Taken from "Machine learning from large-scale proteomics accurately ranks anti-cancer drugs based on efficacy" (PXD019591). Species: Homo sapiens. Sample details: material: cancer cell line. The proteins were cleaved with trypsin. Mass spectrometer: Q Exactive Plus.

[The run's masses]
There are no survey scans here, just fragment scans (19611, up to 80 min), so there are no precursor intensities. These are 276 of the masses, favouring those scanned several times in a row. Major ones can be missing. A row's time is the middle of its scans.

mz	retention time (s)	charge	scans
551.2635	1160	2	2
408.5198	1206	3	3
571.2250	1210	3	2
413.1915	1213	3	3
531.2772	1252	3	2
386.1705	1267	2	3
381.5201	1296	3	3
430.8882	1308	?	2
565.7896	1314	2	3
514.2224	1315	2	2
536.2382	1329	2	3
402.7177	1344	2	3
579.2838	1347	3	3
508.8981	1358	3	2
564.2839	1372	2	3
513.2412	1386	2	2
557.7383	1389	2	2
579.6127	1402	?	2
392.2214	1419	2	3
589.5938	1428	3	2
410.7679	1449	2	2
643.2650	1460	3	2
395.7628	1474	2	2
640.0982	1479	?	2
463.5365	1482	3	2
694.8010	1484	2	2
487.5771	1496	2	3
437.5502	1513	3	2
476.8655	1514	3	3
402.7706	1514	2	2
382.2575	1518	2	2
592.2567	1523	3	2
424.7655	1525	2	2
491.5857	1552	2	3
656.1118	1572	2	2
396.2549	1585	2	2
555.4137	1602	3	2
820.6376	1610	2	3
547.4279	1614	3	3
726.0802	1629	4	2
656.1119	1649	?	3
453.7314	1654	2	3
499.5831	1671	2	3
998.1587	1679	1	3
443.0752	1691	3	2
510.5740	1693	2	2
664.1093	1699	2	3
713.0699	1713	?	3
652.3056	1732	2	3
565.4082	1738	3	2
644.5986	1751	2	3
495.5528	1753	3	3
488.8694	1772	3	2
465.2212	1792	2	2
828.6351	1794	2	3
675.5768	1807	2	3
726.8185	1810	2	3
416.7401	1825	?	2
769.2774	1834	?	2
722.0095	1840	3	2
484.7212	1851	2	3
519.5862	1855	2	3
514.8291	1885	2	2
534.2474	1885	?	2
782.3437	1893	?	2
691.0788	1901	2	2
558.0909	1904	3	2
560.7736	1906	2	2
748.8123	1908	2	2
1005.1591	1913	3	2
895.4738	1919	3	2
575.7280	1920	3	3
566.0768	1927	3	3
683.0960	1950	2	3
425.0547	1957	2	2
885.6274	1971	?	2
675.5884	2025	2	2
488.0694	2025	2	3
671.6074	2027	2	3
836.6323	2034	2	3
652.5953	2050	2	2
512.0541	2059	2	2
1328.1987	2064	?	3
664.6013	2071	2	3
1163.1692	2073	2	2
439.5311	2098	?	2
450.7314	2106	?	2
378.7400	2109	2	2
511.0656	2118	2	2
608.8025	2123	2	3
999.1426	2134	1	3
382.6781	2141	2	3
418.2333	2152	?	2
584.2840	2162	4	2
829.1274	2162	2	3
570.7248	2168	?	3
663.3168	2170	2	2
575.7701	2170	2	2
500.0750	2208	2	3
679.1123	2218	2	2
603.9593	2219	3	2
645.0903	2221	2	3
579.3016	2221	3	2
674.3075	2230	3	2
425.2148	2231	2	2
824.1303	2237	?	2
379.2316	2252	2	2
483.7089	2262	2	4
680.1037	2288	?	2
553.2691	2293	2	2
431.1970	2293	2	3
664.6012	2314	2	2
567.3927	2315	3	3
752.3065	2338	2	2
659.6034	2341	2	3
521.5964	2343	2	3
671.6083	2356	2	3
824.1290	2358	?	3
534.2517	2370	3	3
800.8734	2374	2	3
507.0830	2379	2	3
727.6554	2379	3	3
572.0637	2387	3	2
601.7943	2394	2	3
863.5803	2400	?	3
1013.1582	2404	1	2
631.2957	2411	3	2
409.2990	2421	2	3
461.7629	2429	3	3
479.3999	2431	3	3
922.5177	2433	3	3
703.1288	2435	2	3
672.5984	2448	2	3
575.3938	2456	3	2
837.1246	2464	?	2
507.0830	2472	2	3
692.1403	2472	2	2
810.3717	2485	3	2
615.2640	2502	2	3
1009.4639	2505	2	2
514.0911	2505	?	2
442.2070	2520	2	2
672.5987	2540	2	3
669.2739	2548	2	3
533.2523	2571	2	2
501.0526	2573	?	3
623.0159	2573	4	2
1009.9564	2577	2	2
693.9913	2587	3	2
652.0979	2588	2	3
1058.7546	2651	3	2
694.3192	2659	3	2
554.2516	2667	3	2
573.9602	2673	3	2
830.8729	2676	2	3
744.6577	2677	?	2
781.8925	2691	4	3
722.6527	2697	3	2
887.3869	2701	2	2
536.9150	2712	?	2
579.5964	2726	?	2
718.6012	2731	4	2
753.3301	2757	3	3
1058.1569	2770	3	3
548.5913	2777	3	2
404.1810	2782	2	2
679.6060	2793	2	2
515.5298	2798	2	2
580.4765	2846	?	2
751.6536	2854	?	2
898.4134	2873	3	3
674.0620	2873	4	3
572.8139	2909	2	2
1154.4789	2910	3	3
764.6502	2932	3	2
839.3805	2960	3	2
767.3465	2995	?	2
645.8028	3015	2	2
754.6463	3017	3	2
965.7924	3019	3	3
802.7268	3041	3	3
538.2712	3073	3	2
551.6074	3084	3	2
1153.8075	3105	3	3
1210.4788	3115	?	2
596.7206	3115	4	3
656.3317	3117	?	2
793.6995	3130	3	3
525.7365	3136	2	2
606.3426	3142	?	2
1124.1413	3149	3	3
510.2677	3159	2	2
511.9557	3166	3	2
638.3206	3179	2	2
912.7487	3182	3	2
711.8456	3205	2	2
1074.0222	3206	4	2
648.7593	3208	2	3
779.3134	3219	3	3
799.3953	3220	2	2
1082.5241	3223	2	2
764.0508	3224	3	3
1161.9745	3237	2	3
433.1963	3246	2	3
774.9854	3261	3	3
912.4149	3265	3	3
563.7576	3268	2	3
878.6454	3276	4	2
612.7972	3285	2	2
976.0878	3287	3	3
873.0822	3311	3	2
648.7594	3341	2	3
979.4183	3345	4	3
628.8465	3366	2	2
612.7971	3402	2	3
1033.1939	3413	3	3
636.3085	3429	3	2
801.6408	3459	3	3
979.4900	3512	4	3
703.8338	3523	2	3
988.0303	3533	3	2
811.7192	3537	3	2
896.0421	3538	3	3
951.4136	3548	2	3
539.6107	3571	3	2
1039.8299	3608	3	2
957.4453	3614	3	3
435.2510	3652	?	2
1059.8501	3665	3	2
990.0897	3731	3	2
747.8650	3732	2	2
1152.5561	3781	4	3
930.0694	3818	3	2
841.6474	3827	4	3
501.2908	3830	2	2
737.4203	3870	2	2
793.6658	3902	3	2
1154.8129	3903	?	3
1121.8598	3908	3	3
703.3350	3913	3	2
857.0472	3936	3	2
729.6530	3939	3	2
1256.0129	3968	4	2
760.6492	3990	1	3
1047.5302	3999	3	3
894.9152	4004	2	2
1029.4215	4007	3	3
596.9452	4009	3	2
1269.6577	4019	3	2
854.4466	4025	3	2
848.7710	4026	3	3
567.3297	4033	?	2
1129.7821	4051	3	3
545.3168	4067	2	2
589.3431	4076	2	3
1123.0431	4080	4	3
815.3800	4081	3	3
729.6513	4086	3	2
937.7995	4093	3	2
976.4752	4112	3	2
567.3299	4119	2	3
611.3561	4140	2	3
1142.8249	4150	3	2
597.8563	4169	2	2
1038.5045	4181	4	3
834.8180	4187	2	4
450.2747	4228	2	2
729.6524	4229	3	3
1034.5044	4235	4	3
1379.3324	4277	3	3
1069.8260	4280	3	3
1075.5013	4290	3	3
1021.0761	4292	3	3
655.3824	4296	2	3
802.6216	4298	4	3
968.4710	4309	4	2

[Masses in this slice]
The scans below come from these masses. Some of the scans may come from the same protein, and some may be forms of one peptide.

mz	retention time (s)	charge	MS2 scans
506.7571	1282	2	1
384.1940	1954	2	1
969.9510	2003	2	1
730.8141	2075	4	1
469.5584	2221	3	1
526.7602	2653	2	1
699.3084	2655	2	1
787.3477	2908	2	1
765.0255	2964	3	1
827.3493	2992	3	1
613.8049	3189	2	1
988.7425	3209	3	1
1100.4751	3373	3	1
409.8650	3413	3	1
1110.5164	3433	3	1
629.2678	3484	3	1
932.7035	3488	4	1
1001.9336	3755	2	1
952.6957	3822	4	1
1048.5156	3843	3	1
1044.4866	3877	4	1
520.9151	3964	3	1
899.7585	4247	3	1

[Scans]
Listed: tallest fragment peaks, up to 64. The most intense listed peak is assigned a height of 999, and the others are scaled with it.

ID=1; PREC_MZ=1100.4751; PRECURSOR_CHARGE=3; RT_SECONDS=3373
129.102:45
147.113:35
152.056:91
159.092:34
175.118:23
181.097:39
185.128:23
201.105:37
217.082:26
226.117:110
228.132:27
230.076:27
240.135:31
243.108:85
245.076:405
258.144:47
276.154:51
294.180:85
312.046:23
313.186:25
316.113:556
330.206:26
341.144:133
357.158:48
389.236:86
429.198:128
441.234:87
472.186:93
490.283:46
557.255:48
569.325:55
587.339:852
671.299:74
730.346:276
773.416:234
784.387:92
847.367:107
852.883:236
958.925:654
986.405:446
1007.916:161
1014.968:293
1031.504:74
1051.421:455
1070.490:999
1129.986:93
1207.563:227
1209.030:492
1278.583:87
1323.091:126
Labelled peaks: 175.12 y1; 730.35 y6; 1070.49 y9; 1278.58 y11; 1007.92 y18++; 245.08 b2; 316.11 b3; 429.20 b4; 557.26 b5; 671.30 b6; 784.39 b7; 852.88 y16-H3PO4++; 958.93 y18-H3PO4++; 1323.09 y25-H3PO4++; 217.08 a2; 185.13 internal AL; 226.12 internal PQ; 228.13 internal NI; 243.11 internal QN; 313.19 internal ALQ; 341.14 internal PQD
Ranked matches:
* DEALQNISADDLPDSAS(+79.97)QAAHPQDSAFSYR (prob. 50%)
* DEALQNISADDLPDS(+79.97)ASQAAHPQDSAFSYR (prob. 40%)
Positional isomers that this scan does not fully resolve.

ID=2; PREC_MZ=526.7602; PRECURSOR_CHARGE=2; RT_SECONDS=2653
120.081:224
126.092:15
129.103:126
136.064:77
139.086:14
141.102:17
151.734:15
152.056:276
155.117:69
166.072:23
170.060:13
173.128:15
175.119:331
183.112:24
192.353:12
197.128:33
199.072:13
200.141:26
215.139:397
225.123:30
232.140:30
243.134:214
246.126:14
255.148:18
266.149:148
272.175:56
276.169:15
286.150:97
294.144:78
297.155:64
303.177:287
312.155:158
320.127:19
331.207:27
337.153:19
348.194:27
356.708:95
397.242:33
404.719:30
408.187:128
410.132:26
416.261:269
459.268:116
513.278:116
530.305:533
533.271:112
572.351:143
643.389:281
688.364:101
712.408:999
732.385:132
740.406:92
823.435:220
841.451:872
Labelled peaks: 175.12 y1; 303.18 y2; 416.26 y3; 530.31 y4; 643.39 y5; 243.13 b2; 410.13 b3; 286.15 y2-NH3; 513.28 y4-NH3; 712.41 y6-H3PO4; 356.71 y6-H3PO4++; 841.45 y7-H3PO4; 225.12 b2-H2O; 312.16 b3-H3PO4; 215.14 a2
Ranked matches:
* LES(+79.97)LNIQR (prob. 99%)

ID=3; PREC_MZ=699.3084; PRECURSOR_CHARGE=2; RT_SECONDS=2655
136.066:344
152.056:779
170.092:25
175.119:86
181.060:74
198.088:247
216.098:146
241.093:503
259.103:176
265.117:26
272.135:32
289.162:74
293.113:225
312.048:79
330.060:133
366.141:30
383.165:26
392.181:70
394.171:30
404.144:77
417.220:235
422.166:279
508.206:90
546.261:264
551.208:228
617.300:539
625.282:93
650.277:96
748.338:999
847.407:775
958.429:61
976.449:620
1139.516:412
Labelled peaks: 175.12 y1; 748.34 y6; 847.41 y7; 551.21 b4; 650.28 b5
Ranked matches:
* Y(+79.97)LGHVEVEESR (prob. 90%)

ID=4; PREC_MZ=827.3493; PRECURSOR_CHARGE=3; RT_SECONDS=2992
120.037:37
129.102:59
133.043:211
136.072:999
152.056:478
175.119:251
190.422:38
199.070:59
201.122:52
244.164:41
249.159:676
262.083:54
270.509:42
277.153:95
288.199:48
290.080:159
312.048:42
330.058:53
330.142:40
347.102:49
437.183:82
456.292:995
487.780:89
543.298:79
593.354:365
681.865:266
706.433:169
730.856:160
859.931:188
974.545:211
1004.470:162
Labelled peaks: 175.12 y1; 288.20 y2; 456.29 y4; 593.35 y5; 706.43 y6; 730.86 y12++; 277.15 b2; 437.18 b3; 974.55 y9-H3PO4; 487.78 y9-H3PO4++; 681.87 y12-H3PO4++; 249.16 a2; 262.08 internal C(+57.02)E-CO; 290.08 internal C(+57.02)E; 347.10 internal C(+57.02)EG; 133.04 immonium C(cam)
Ranked matches:
* YLC(+57.02)EGTES(+79.97)PYQT(+79.97)GQLHPAIR (prob. 75%)
* YLC(+57.02)EGT(+79.97)ESPYQT(+79.97)GQLHPAIR (prob. 15%)
Positional isomers that this scan does not fully resolve.

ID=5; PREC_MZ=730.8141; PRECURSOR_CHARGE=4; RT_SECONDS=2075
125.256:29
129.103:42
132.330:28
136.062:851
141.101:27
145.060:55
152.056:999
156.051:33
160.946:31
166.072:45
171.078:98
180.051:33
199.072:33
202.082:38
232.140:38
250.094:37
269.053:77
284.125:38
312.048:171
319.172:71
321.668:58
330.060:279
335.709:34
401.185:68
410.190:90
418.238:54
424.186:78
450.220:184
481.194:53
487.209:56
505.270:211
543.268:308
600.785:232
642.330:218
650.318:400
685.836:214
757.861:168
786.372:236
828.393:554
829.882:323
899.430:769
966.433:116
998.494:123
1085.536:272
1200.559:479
Labelled peaks: 232.14 y2; 319.17 y3; 418.24 y4; 505.27 y5; 642.33 y6; 321.67 y6++; 828.39 y8; 899.43 y9; 450.22 y9++; 998.49 y10; 1085.54 y11; 543.27 y11++; 1200.56 y12; 600.79 y12++; 650.32 y13++; 685.84 y14++; 757.86 y16++; 786.37 y17++; 829.88 y18++; 966.43 y21++; 269.05 b2; 171.08 b2-H3PO4; 145.06 internal GS; 202.08 internal GGS; 284.13 internal PAD
Ranked matches:
* TS(+79.97)PADHGGSVGSESGGSAVDSVAGEHSVSGR (prob. 90%)
* T(+79.97)SPADHGGSVGSESGGSAVDSVAGEHSVSGR (prob. 5%)
Positional isomers that this scan does not fully resolve.

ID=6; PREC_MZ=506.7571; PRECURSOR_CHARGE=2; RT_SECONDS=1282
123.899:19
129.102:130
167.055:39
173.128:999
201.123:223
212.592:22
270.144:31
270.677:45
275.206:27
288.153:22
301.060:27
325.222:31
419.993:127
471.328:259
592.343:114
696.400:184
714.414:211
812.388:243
Labelled peaks: 275.21 y2; 471.33 y4; 812.39 y7; 201.12 b2; 288.15 b3; 129.10 y1-H2O; 270.68 y5-H3PO4++; 714.41 y7-H3PO4; 270.14 b3-H2O; 173.13 a2; 325.22 internal PVK
Ranked matches:
* SLSSS(+79.97)PVKK (prob. 95%)

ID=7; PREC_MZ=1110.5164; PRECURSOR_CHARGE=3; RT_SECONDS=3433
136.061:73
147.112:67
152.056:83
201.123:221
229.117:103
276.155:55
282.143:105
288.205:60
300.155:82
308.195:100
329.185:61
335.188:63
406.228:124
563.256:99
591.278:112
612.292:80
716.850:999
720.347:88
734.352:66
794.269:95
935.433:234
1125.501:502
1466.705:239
Labelled peaks: 147.11 y1; 335.19 y3; 406.23 y4; 720.35 y7; 935.43 y9; 1466.71 y14; 229.12 b2; 300.16 b3; 282.14 b3-H2O; 201.12 a2
Ranked matches:
* EVAATEEDVTRLPS(+79.97)PTSPFSSLSQDQAATSK (prob. 40%)
* EVAATEEDVTRLPSPTS(+79.97)PFSSLSQDQAATSK (prob. 25%)
* EVAATEEDVT(+79.97)RLPSPTSPFSSLSQDQAATSK (prob. 5%)
* EVAAT(+79.97)EEDVTRLPSPTSPFSSLSQDQAATSK (prob. 5%)
Positional isomers that this scan does not fully resolve.

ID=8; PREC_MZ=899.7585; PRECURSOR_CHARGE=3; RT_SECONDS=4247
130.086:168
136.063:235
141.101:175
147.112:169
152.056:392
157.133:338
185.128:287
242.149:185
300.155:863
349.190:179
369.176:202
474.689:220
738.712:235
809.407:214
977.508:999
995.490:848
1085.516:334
Labelled peaks: 147.11 y1; 349.19 y3; 977.51 y9; 995.49 y18++; 185.13 b2; 300.16 b3; 130.09 y1-NH3; 157.13 a2; 242.15 internal LQ
Ranked matches:
* IADLQS(+79.97)PLFRGPDDDPAALFEMAK (prob. 90%)

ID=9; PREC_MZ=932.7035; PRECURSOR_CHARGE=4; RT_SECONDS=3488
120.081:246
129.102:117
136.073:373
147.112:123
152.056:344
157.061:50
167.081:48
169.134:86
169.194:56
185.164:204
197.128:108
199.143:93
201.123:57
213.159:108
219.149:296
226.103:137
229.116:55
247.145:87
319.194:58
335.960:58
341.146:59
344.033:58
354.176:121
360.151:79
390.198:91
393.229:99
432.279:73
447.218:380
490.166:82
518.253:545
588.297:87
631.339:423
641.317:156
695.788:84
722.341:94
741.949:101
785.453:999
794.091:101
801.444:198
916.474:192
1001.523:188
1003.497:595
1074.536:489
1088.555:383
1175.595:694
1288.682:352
Labelled peaks: 147.11 y1; 319.19 y3; 432.28 y4; 785.45 y7; 393.23 y7++; 1001.52 y9; 1088.56 y10; 213.16 b2; 129.10 y1-H2O; 201.12 y2-NH3; 185.16 a2; 354.18 internal PQQ; 641.32 internal PVSELD
Ranked matches:
* LVSPPASAAASS(+79.97)PSSSPSPQPVSELDLSSEPQQLTAK (prob. 15%)
* LVS(+79.97)PPASAAASSPSSSPSPQPVSELDLSSEPQQLTAK (prob. 10%)
* LVSPPASAAASSPSSS(+79.97)PSPQPVSELDLSSEPQQLTAK (prob. 10%)
* LVSPPASAAASSPSSSPS(+79.97)PQPVSELDLSSEPQQLTAK (prob. 10%)
Positional isomers that this scan does not fully resolve.

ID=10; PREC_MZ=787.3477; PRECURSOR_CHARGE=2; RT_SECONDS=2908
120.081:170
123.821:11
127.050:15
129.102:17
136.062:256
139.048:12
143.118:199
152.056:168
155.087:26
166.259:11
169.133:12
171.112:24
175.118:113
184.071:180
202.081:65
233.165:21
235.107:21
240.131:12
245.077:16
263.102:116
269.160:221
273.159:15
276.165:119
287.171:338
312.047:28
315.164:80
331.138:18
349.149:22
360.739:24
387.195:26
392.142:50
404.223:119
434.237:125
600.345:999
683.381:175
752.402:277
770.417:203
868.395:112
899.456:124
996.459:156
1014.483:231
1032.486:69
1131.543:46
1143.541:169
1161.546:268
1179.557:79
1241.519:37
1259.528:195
Labelled peaks: 175.12 y1; 276.17 y2; 404.22 y3; 600.35 y5; 868.40 y7; 1259.53 y10; 202.08 b3; 315.16 b4; 387.20 y3-NH3; 683.38 y6-H3PO4; 770.42 y7-H3PO4; 899.46 y8-H3PO4; 1014.48 y9-H3PO4; 1161.55 y10-H3PO4; 1241.52 y10-H2O; 127.05 b2-H2O; 184.07 b3-H2O; 287.17 a4; 143.12 internal GI-CO; 171.11 internal GI; 235.11 internal FD-CO; 245.08 internal DE; 263.10 internal FD; 392.14 internal FDE; 120.08 immonium F
Ranked matches:
* GSGIFDEST(+79.97)PVQTR (prob. 95%)
* GSGIFDES(+79.97)TPVQTR (prob. 5%)
Positional isomers that this scan does not fully resolve.

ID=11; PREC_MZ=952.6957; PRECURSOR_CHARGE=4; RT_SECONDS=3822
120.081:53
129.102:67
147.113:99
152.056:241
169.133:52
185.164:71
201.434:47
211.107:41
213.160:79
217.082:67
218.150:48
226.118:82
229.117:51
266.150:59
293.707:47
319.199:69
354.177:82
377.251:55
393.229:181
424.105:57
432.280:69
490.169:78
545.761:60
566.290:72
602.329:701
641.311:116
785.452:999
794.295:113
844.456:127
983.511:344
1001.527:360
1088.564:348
Labelled peaks: -
Ranked matches: unidentified

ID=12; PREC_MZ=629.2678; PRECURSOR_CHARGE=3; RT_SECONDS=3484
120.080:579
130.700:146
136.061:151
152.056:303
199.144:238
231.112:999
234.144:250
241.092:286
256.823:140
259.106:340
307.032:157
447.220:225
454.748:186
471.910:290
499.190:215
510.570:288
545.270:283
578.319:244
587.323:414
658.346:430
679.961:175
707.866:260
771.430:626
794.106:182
Labelled peaks: 234.14 y2; 545.27 y5; 658.35 y6; 771.43 y7; 454.75 y8++; 259.11 b2; 241.09 b2-H2O; 499.19 b5-H3PO4; 231.11 a2; 120.08 immonium F
Ranked matches:
* (-17.03)-QFGS(+79.97)NTS(+79.97)LHLLSSHSK (prob. 50%)
* (-17.03)-QFGS(+79.97)NT(+79.97)SLHLLSSHSK (prob. 25%)
* (-17.03)-QFGSNT(+79.97)S(+79.97)LHLLSSHSK (prob. 10%)
Positional isomers that this scan does not fully resolve.

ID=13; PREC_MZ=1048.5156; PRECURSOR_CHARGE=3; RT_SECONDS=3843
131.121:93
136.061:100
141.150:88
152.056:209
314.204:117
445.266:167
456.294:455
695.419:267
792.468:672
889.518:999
Labelled peaks: 456.29 y4; 695.42 y7; 792.47 y8; 889.52 y9; 445.27 y9++
Ranked matches:
* LSGINEIPRPFS(+79.97)PPVTSNTS(+79.97)PPPAAPLAR (prob. 20%)
* LS(+79.97)GINEIPRPFS(+79.97)PPVTSNTSPPPAAPLAR (prob. 10%)
* LS(+79.97)GINEIPRPFSPPVTSNTS(+79.97)PPPAAPLAR (prob. 5%)
* LSGINEIPRPFS(+79.97)PPVTS(+79.97)NTSPPPAAPLAR (prob. 5%)
Positional isomers that this scan does not fully resolve.

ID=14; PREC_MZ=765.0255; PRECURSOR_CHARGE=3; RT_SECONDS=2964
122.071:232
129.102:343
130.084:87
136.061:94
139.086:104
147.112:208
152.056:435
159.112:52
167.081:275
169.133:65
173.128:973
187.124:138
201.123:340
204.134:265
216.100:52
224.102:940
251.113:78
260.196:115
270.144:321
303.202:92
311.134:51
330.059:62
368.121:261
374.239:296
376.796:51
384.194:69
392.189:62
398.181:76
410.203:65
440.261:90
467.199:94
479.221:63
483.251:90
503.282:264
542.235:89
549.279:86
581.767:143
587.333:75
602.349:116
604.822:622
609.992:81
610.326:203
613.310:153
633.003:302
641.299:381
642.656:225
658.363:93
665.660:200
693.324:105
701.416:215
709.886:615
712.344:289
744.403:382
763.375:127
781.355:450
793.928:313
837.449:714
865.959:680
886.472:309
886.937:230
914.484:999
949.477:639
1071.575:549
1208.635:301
Labelled peaks: 147.11 y1; 260.20 y2; 374.24 y3; 503.28 y4; 602.35 y5; 701.42 y6; 1071.58 y10; 1208.64 y11; 604.82 y11++; 709.89 y13++; 642.66 y18+++; 201.12 b2; 368.12 b3; 129.10 y1-H2O; 130.08 y1-NH3; 744.40 y14-H3PO4++; 793.93 y15-H3PO4++; 837.45 y16-H3PO4++; 865.96 y17-H3PO4++; 914.48 y18-H3PO4++; 270.14 b3-H3PO4; 173.13 a2
Ranked matches:
* TVS(+79.97)PGSVS(+79.97)PIHGQGQVVENLK (prob. 98%)
Looks chimeric with: VPTANVSVVDLTC(+57.02)R [z=2] - 483.25 b5; 549.28 y4; 763.38 y6; 949.48 y8

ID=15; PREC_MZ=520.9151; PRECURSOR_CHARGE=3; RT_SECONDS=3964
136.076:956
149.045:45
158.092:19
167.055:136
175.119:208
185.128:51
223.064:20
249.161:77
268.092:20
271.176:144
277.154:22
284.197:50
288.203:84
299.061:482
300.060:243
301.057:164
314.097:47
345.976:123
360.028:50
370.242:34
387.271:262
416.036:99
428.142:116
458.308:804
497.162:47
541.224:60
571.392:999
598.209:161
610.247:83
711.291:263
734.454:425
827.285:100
Labelled peaks: 175.12 y1; 288.20 y2; 387.27 y3; 458.31 y4; 571.39 y5; 734.45 y6; 827.29 b7; 158.09 y1-NH3; 271.18 y2-NH3; 370.24 y3-NH3; 185.13 internal LA; 249.16 internal LY-CO; 277.15 internal LY; 284.20 internal LAV; 136.08 immonium Y
Ranked matches:
* TS(+79.97)SEDNLYLAVLR (prob. 40%)
* TSS(+79.97)EDNLYLAVLR (prob. 35%)
* T(+79.97)SSEDNLYLAVLR (prob. 25%)
Positional isomers that this scan does not fully resolve.

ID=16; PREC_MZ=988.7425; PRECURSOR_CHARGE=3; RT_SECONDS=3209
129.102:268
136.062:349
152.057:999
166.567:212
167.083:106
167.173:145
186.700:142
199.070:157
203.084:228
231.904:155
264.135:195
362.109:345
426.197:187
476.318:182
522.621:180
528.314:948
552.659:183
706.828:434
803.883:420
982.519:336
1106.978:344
Labelled peaks: 528.31 y5; 982.52 y9; 203.08 b2; 129.10 y1-H2O; 706.83 y13-H3PO4++; 803.88 y15-H3PO4++; 362.11 internal PPS(+79.97)
Ranked matches:
* MAESPC(+57.02)SPSGQQPPS(+79.97)PPS(+79.97)PDELPANVK (prob. 50%)

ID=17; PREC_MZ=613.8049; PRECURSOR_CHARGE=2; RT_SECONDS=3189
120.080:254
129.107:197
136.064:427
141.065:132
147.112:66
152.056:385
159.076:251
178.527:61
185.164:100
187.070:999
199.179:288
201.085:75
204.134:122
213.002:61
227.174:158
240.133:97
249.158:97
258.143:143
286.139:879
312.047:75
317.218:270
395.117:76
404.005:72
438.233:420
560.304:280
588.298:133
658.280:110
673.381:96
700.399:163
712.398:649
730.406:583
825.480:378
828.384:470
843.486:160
Labelled peaks: 147.11 y1; 204.13 y2; 317.22 y3; 658.28 y6; 828.38 y8; 187.07 b2; 286.14 b3; 560.30 y6-H3PO4; 673.38 y7-H3PO4; 730.41 y8-H3PO4; 843.49 y9-H3PO4; 438.23 b5-H2O; 159.08 a2; 258.14 a3
Ranked matches:
* GEVLGLS(+79.97)SSLGK (prob. 65%)
* GEVLGLSS(+79.97)SLGK (prob. 15%)
* GEVLGLSSS(+79.97)LGK (prob. 15%)
Positional isomers that this scan does not fully resolve.

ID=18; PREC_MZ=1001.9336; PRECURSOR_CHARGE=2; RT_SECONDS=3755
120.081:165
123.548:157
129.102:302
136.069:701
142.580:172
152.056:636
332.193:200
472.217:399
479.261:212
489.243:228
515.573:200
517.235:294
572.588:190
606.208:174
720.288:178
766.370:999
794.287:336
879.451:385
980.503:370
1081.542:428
Labelled peaks: 332.19 y3; 479.26 y4; 766.37 y7; 879.45 y8; 980.50 y9; 1081.54 y10; 129.10 y1-H2O; 517.24 b5-H3PO4; 120.08 immonium F
Ranked matches:
* YAS(+79.97)NVC(+57.02)FTTLGTEFGQK (prob. 90%)

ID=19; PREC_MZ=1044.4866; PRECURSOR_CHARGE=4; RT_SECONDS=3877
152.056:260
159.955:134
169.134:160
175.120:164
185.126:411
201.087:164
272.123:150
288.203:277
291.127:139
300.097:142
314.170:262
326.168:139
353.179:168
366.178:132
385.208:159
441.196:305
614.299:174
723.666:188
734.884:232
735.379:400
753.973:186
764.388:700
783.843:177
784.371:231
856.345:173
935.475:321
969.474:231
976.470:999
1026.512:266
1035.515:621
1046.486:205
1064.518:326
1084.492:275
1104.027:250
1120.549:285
Labelled peaks: 175.12 y1; 288.20 y2; 764.39 y6; 976.47 y8; 1084.49 y19++; 185.13 b2; 314.17 b3; 385.21 b4; 935.48 b10; 734.88 y13-H3PO4++; 1035.52 y19-H3PO4++; 1104.03 y20-H2O++; 1120.55 y21-H3PO4++; 201.09 internal AE; 272.12 internal AEA; 326.17 internal PVE; 353.18 internal APSP; 441.20 internal PVED; 735.38 y13-H3PO4++ 13C
Ranked matches:
* LAEAPSPAPTPS(+79.97)PTPVEDLGPQTSTSPGRLS(+79.97)PDFAEELR (prob. 30%)
* LAEAPSPAPTPSPT(+79.97)PVEDLGPQTSTSPGRLS(+79.97)PDFAEELR (prob. 20%)
* LAEAPS(+79.97)PAPTPSPTPVEDLGPQTSTSPGRLS(+79.97)PDFAEELR (prob. 15%)
* LAEAPSPAPT(+79.97)PSPTPVEDLGPQTSTSPGRLS(+79.97)PDFAEELR (prob. 10%)
Positional isomers that this scan does not fully resolve.

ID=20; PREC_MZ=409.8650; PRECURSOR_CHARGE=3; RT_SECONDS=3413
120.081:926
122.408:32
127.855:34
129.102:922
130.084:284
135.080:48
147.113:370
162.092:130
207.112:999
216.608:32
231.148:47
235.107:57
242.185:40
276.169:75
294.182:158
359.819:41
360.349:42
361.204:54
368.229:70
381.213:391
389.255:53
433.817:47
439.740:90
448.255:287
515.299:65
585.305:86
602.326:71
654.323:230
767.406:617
Labelled peaks: 147.11 y1; 294.18 y2; 381.21 y3; 585.31 y5; 235.11 b2; 129.10 y1-H2O; 130.08 y1-NH3; 276.17 y2-H2O; 654.32 y6-H3PO4; 767.41 y7-H3PO4; 448.26 y8-H3PO4++; 602.33 b6-H3PO4; 207.11 a2; 242.19 internal KL; 389.26 internal FKL; 120.08 immonium F
Ranked matches:
* SFKLS(+79.97)GFSFK (prob. 99%)

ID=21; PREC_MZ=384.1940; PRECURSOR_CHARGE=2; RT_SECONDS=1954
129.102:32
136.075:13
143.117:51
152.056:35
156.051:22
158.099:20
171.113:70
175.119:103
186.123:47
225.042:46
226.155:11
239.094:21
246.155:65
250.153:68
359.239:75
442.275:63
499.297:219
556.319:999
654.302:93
Labelled peaks: 175.12 y1; 246.16 y2; 359.24 y3; 654.30 y6; 171.11 b2; 442.28 y4-H3PO4; 499.30 y5-H3PO4; 250.15 y5-H3PO4++; 556.32 y6-H3PO4; 143.12 a2
Ranked matches:
* LGGT(+79.97)LAR (prob. 99%)

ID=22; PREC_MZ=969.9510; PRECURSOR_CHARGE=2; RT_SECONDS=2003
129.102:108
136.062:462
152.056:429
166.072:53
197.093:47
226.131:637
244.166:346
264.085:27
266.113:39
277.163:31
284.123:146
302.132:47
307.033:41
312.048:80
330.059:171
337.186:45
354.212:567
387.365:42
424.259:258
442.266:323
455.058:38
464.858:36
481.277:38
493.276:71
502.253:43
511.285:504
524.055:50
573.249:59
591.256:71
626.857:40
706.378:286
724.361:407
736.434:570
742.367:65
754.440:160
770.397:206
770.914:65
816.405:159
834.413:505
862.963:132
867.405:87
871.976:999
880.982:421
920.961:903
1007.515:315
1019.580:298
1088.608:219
Labelled peaks: 244.17 y2; 442.27 y4; 834.41 y7; 302.13 b3; 129.10 y1-H2O; 424.26 y4-H2O; 511.29 y5-H3PO4; 591.26 y5-H2O; 736.43 y7-H3PO4; 816.41 y7-H2O; 502.25 y9-NH3++; 1019.58 y10-H3PO4; 770.40 y14-H3PO4++; 197.09 b2-H2O; 284.12 b3-H2O; 724.36 b7-H3PO4; 1007.52 b10-H3PO4; 920.96 precursor-H3PO4++; 354.21 internal PQK
Ranked matches:
* (+42.01)-ATSPQKS(+79.97)PSVPKS(+79.97)PTPK (prob. 85%)

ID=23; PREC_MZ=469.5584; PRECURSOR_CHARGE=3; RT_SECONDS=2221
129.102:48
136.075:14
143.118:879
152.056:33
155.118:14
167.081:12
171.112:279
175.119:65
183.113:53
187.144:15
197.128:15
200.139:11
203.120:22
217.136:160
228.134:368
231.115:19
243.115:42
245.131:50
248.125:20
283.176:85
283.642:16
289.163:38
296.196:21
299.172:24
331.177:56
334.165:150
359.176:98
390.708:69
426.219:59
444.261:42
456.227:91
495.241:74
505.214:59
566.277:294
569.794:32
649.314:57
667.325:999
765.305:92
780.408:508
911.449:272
Labelled peaks: 175.12 y1; 289.16 y2; 426.22 y3; 765.31 y6; 505.21 y8++; 171.11 b2; 299.17 b4; 495.24 y4-H3PO4; 248.13 y4-H3PO4++; 566.28 y5-H3PO4; 283.64 y5-H3PO4++; 667.33 y6-H3PO4; 334.17 y6-H3PO4++; 780.41 y7-H3PO4; 390.71 y7-H3PO4++; 911.45 y8-H3PO4; 456.23 y8-H3PO4++; 569.79 y11-H3PO4++; 143.12 a2; 203.12 internal VM-CO; 217.14 internal MI-CO; 228.13 internal VAG; 231.12 internal VM; 245.13 internal MI; 359.18 internal AGVM
Ranked matches:
* AVAGVMITAS(+79.97)HNR (prob. 99%)

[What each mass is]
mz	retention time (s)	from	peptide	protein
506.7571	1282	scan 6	SLSSS(+79.97)PVKK	CDC42EP4
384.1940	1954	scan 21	LGGT(+79.97)LAR	PARVA (or a close relative)
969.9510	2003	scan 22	(+42.01)-ATSPQKS(+79.97)PSVPKS(+79.97)PTPK	PARVA
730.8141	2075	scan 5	TS(+79.97)PADHGGSVGSESGGSAVDSVAGEHSVSGR (site uncertain)	UBR4
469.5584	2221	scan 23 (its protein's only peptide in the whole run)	AVAGVMITAS(+79.97)HNR	PGM2L1 (rests on one peptide)
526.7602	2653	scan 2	LES(+79.97)LNIQR	EIF3A
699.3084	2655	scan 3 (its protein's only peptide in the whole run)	Y(+79.97)LGHVEVEESR	NUMBL (rests on one peptide)
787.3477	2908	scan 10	GSGIFDEST(+79.97)PVQTR (site uncertain)	JPT2
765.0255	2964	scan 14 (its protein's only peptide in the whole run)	TVS(+79.97)PGSVS(+79.97)PIHGQGQVVENLK	ITSN2 (rests on one peptide)
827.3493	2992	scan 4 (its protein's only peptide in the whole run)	YLC(+57.02)EGTES(+79.97)PYQT(+79.97)GQLHPAIR (site uncertain)	PTPRK (rests on one peptide)
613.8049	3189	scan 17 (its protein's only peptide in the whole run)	GEVLGLS(+79.97)SSLGK (site uncertain)	HPS4 (rests on one peptide)
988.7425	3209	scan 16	MAESPC(+57.02)SPSGQQPPS(+79.97)PPS(+79.97)PDELPANVK (only a guess)	SCRIB, if the peptide is right
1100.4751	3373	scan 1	DEALQNISADDLPDSAS(+79.97)QAAHPQDSAFSYR (site uncertain)	GAPVD1
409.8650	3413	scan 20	SFKLS(+79.97)GFSFK	MARCKS
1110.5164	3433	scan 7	EVAATEEDVTRLPS(+79.97)PTSPFSSLSQDQAATSK (only a guess)	LMO7, if the peptide is right
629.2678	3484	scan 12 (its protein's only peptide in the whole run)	(-17.03)-QFGS(+79.97)NTS(+79.97)LHLLSSHSK (site uncertain)	TMEM200A (rests on one peptide)
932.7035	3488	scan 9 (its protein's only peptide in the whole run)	LVSPPASAAASS(+79.97)PSSSPSPQPVSELDLSSEPQQLTAK (only a guess)	LSM14B (or a close relative), if the peptide is right (rests on one peptide)
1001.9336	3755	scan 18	YAS(+79.97)NVC(+57.02)FTTLGTEFGQK	SACS
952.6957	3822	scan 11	no label	-
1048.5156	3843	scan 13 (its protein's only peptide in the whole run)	LSGINEIPRPFS(+79.97)PPVTSNTS(+79.97)PPPAAPLAR (only a guess)	FCHO2, if the peptide is right (rests on one peptide)
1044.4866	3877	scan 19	LAEAPSPAPTPS(+79.97)PTPVEDLGPQTSTSPGRLS(+79.97)PDFAEELR (only a guess)	a variant or close relative of SCRIB, if the peptide is right
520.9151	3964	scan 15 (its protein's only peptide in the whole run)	TS(+79.97)SEDNLYLAVLR (site uncertain)	PLEC (rests on one peptide)
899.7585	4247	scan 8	IADLQS(+79.97)PLFRGPDDDPAALFEMAK	SACS

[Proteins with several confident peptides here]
- Scans 8 and 18: 2 peptides of Sacsin (SACS, Q9NZJ4). These scans cover residues 1774-1797 and 2509-2525 of its 4579 residues.
- Scans 21 and 22: 2 peptides of Alpha-parvin (PARVA, Q9NVD7). These scans cover residues 2-18 and 33-39 of its 372 residues. 1 of the peptides could also come from a close relative.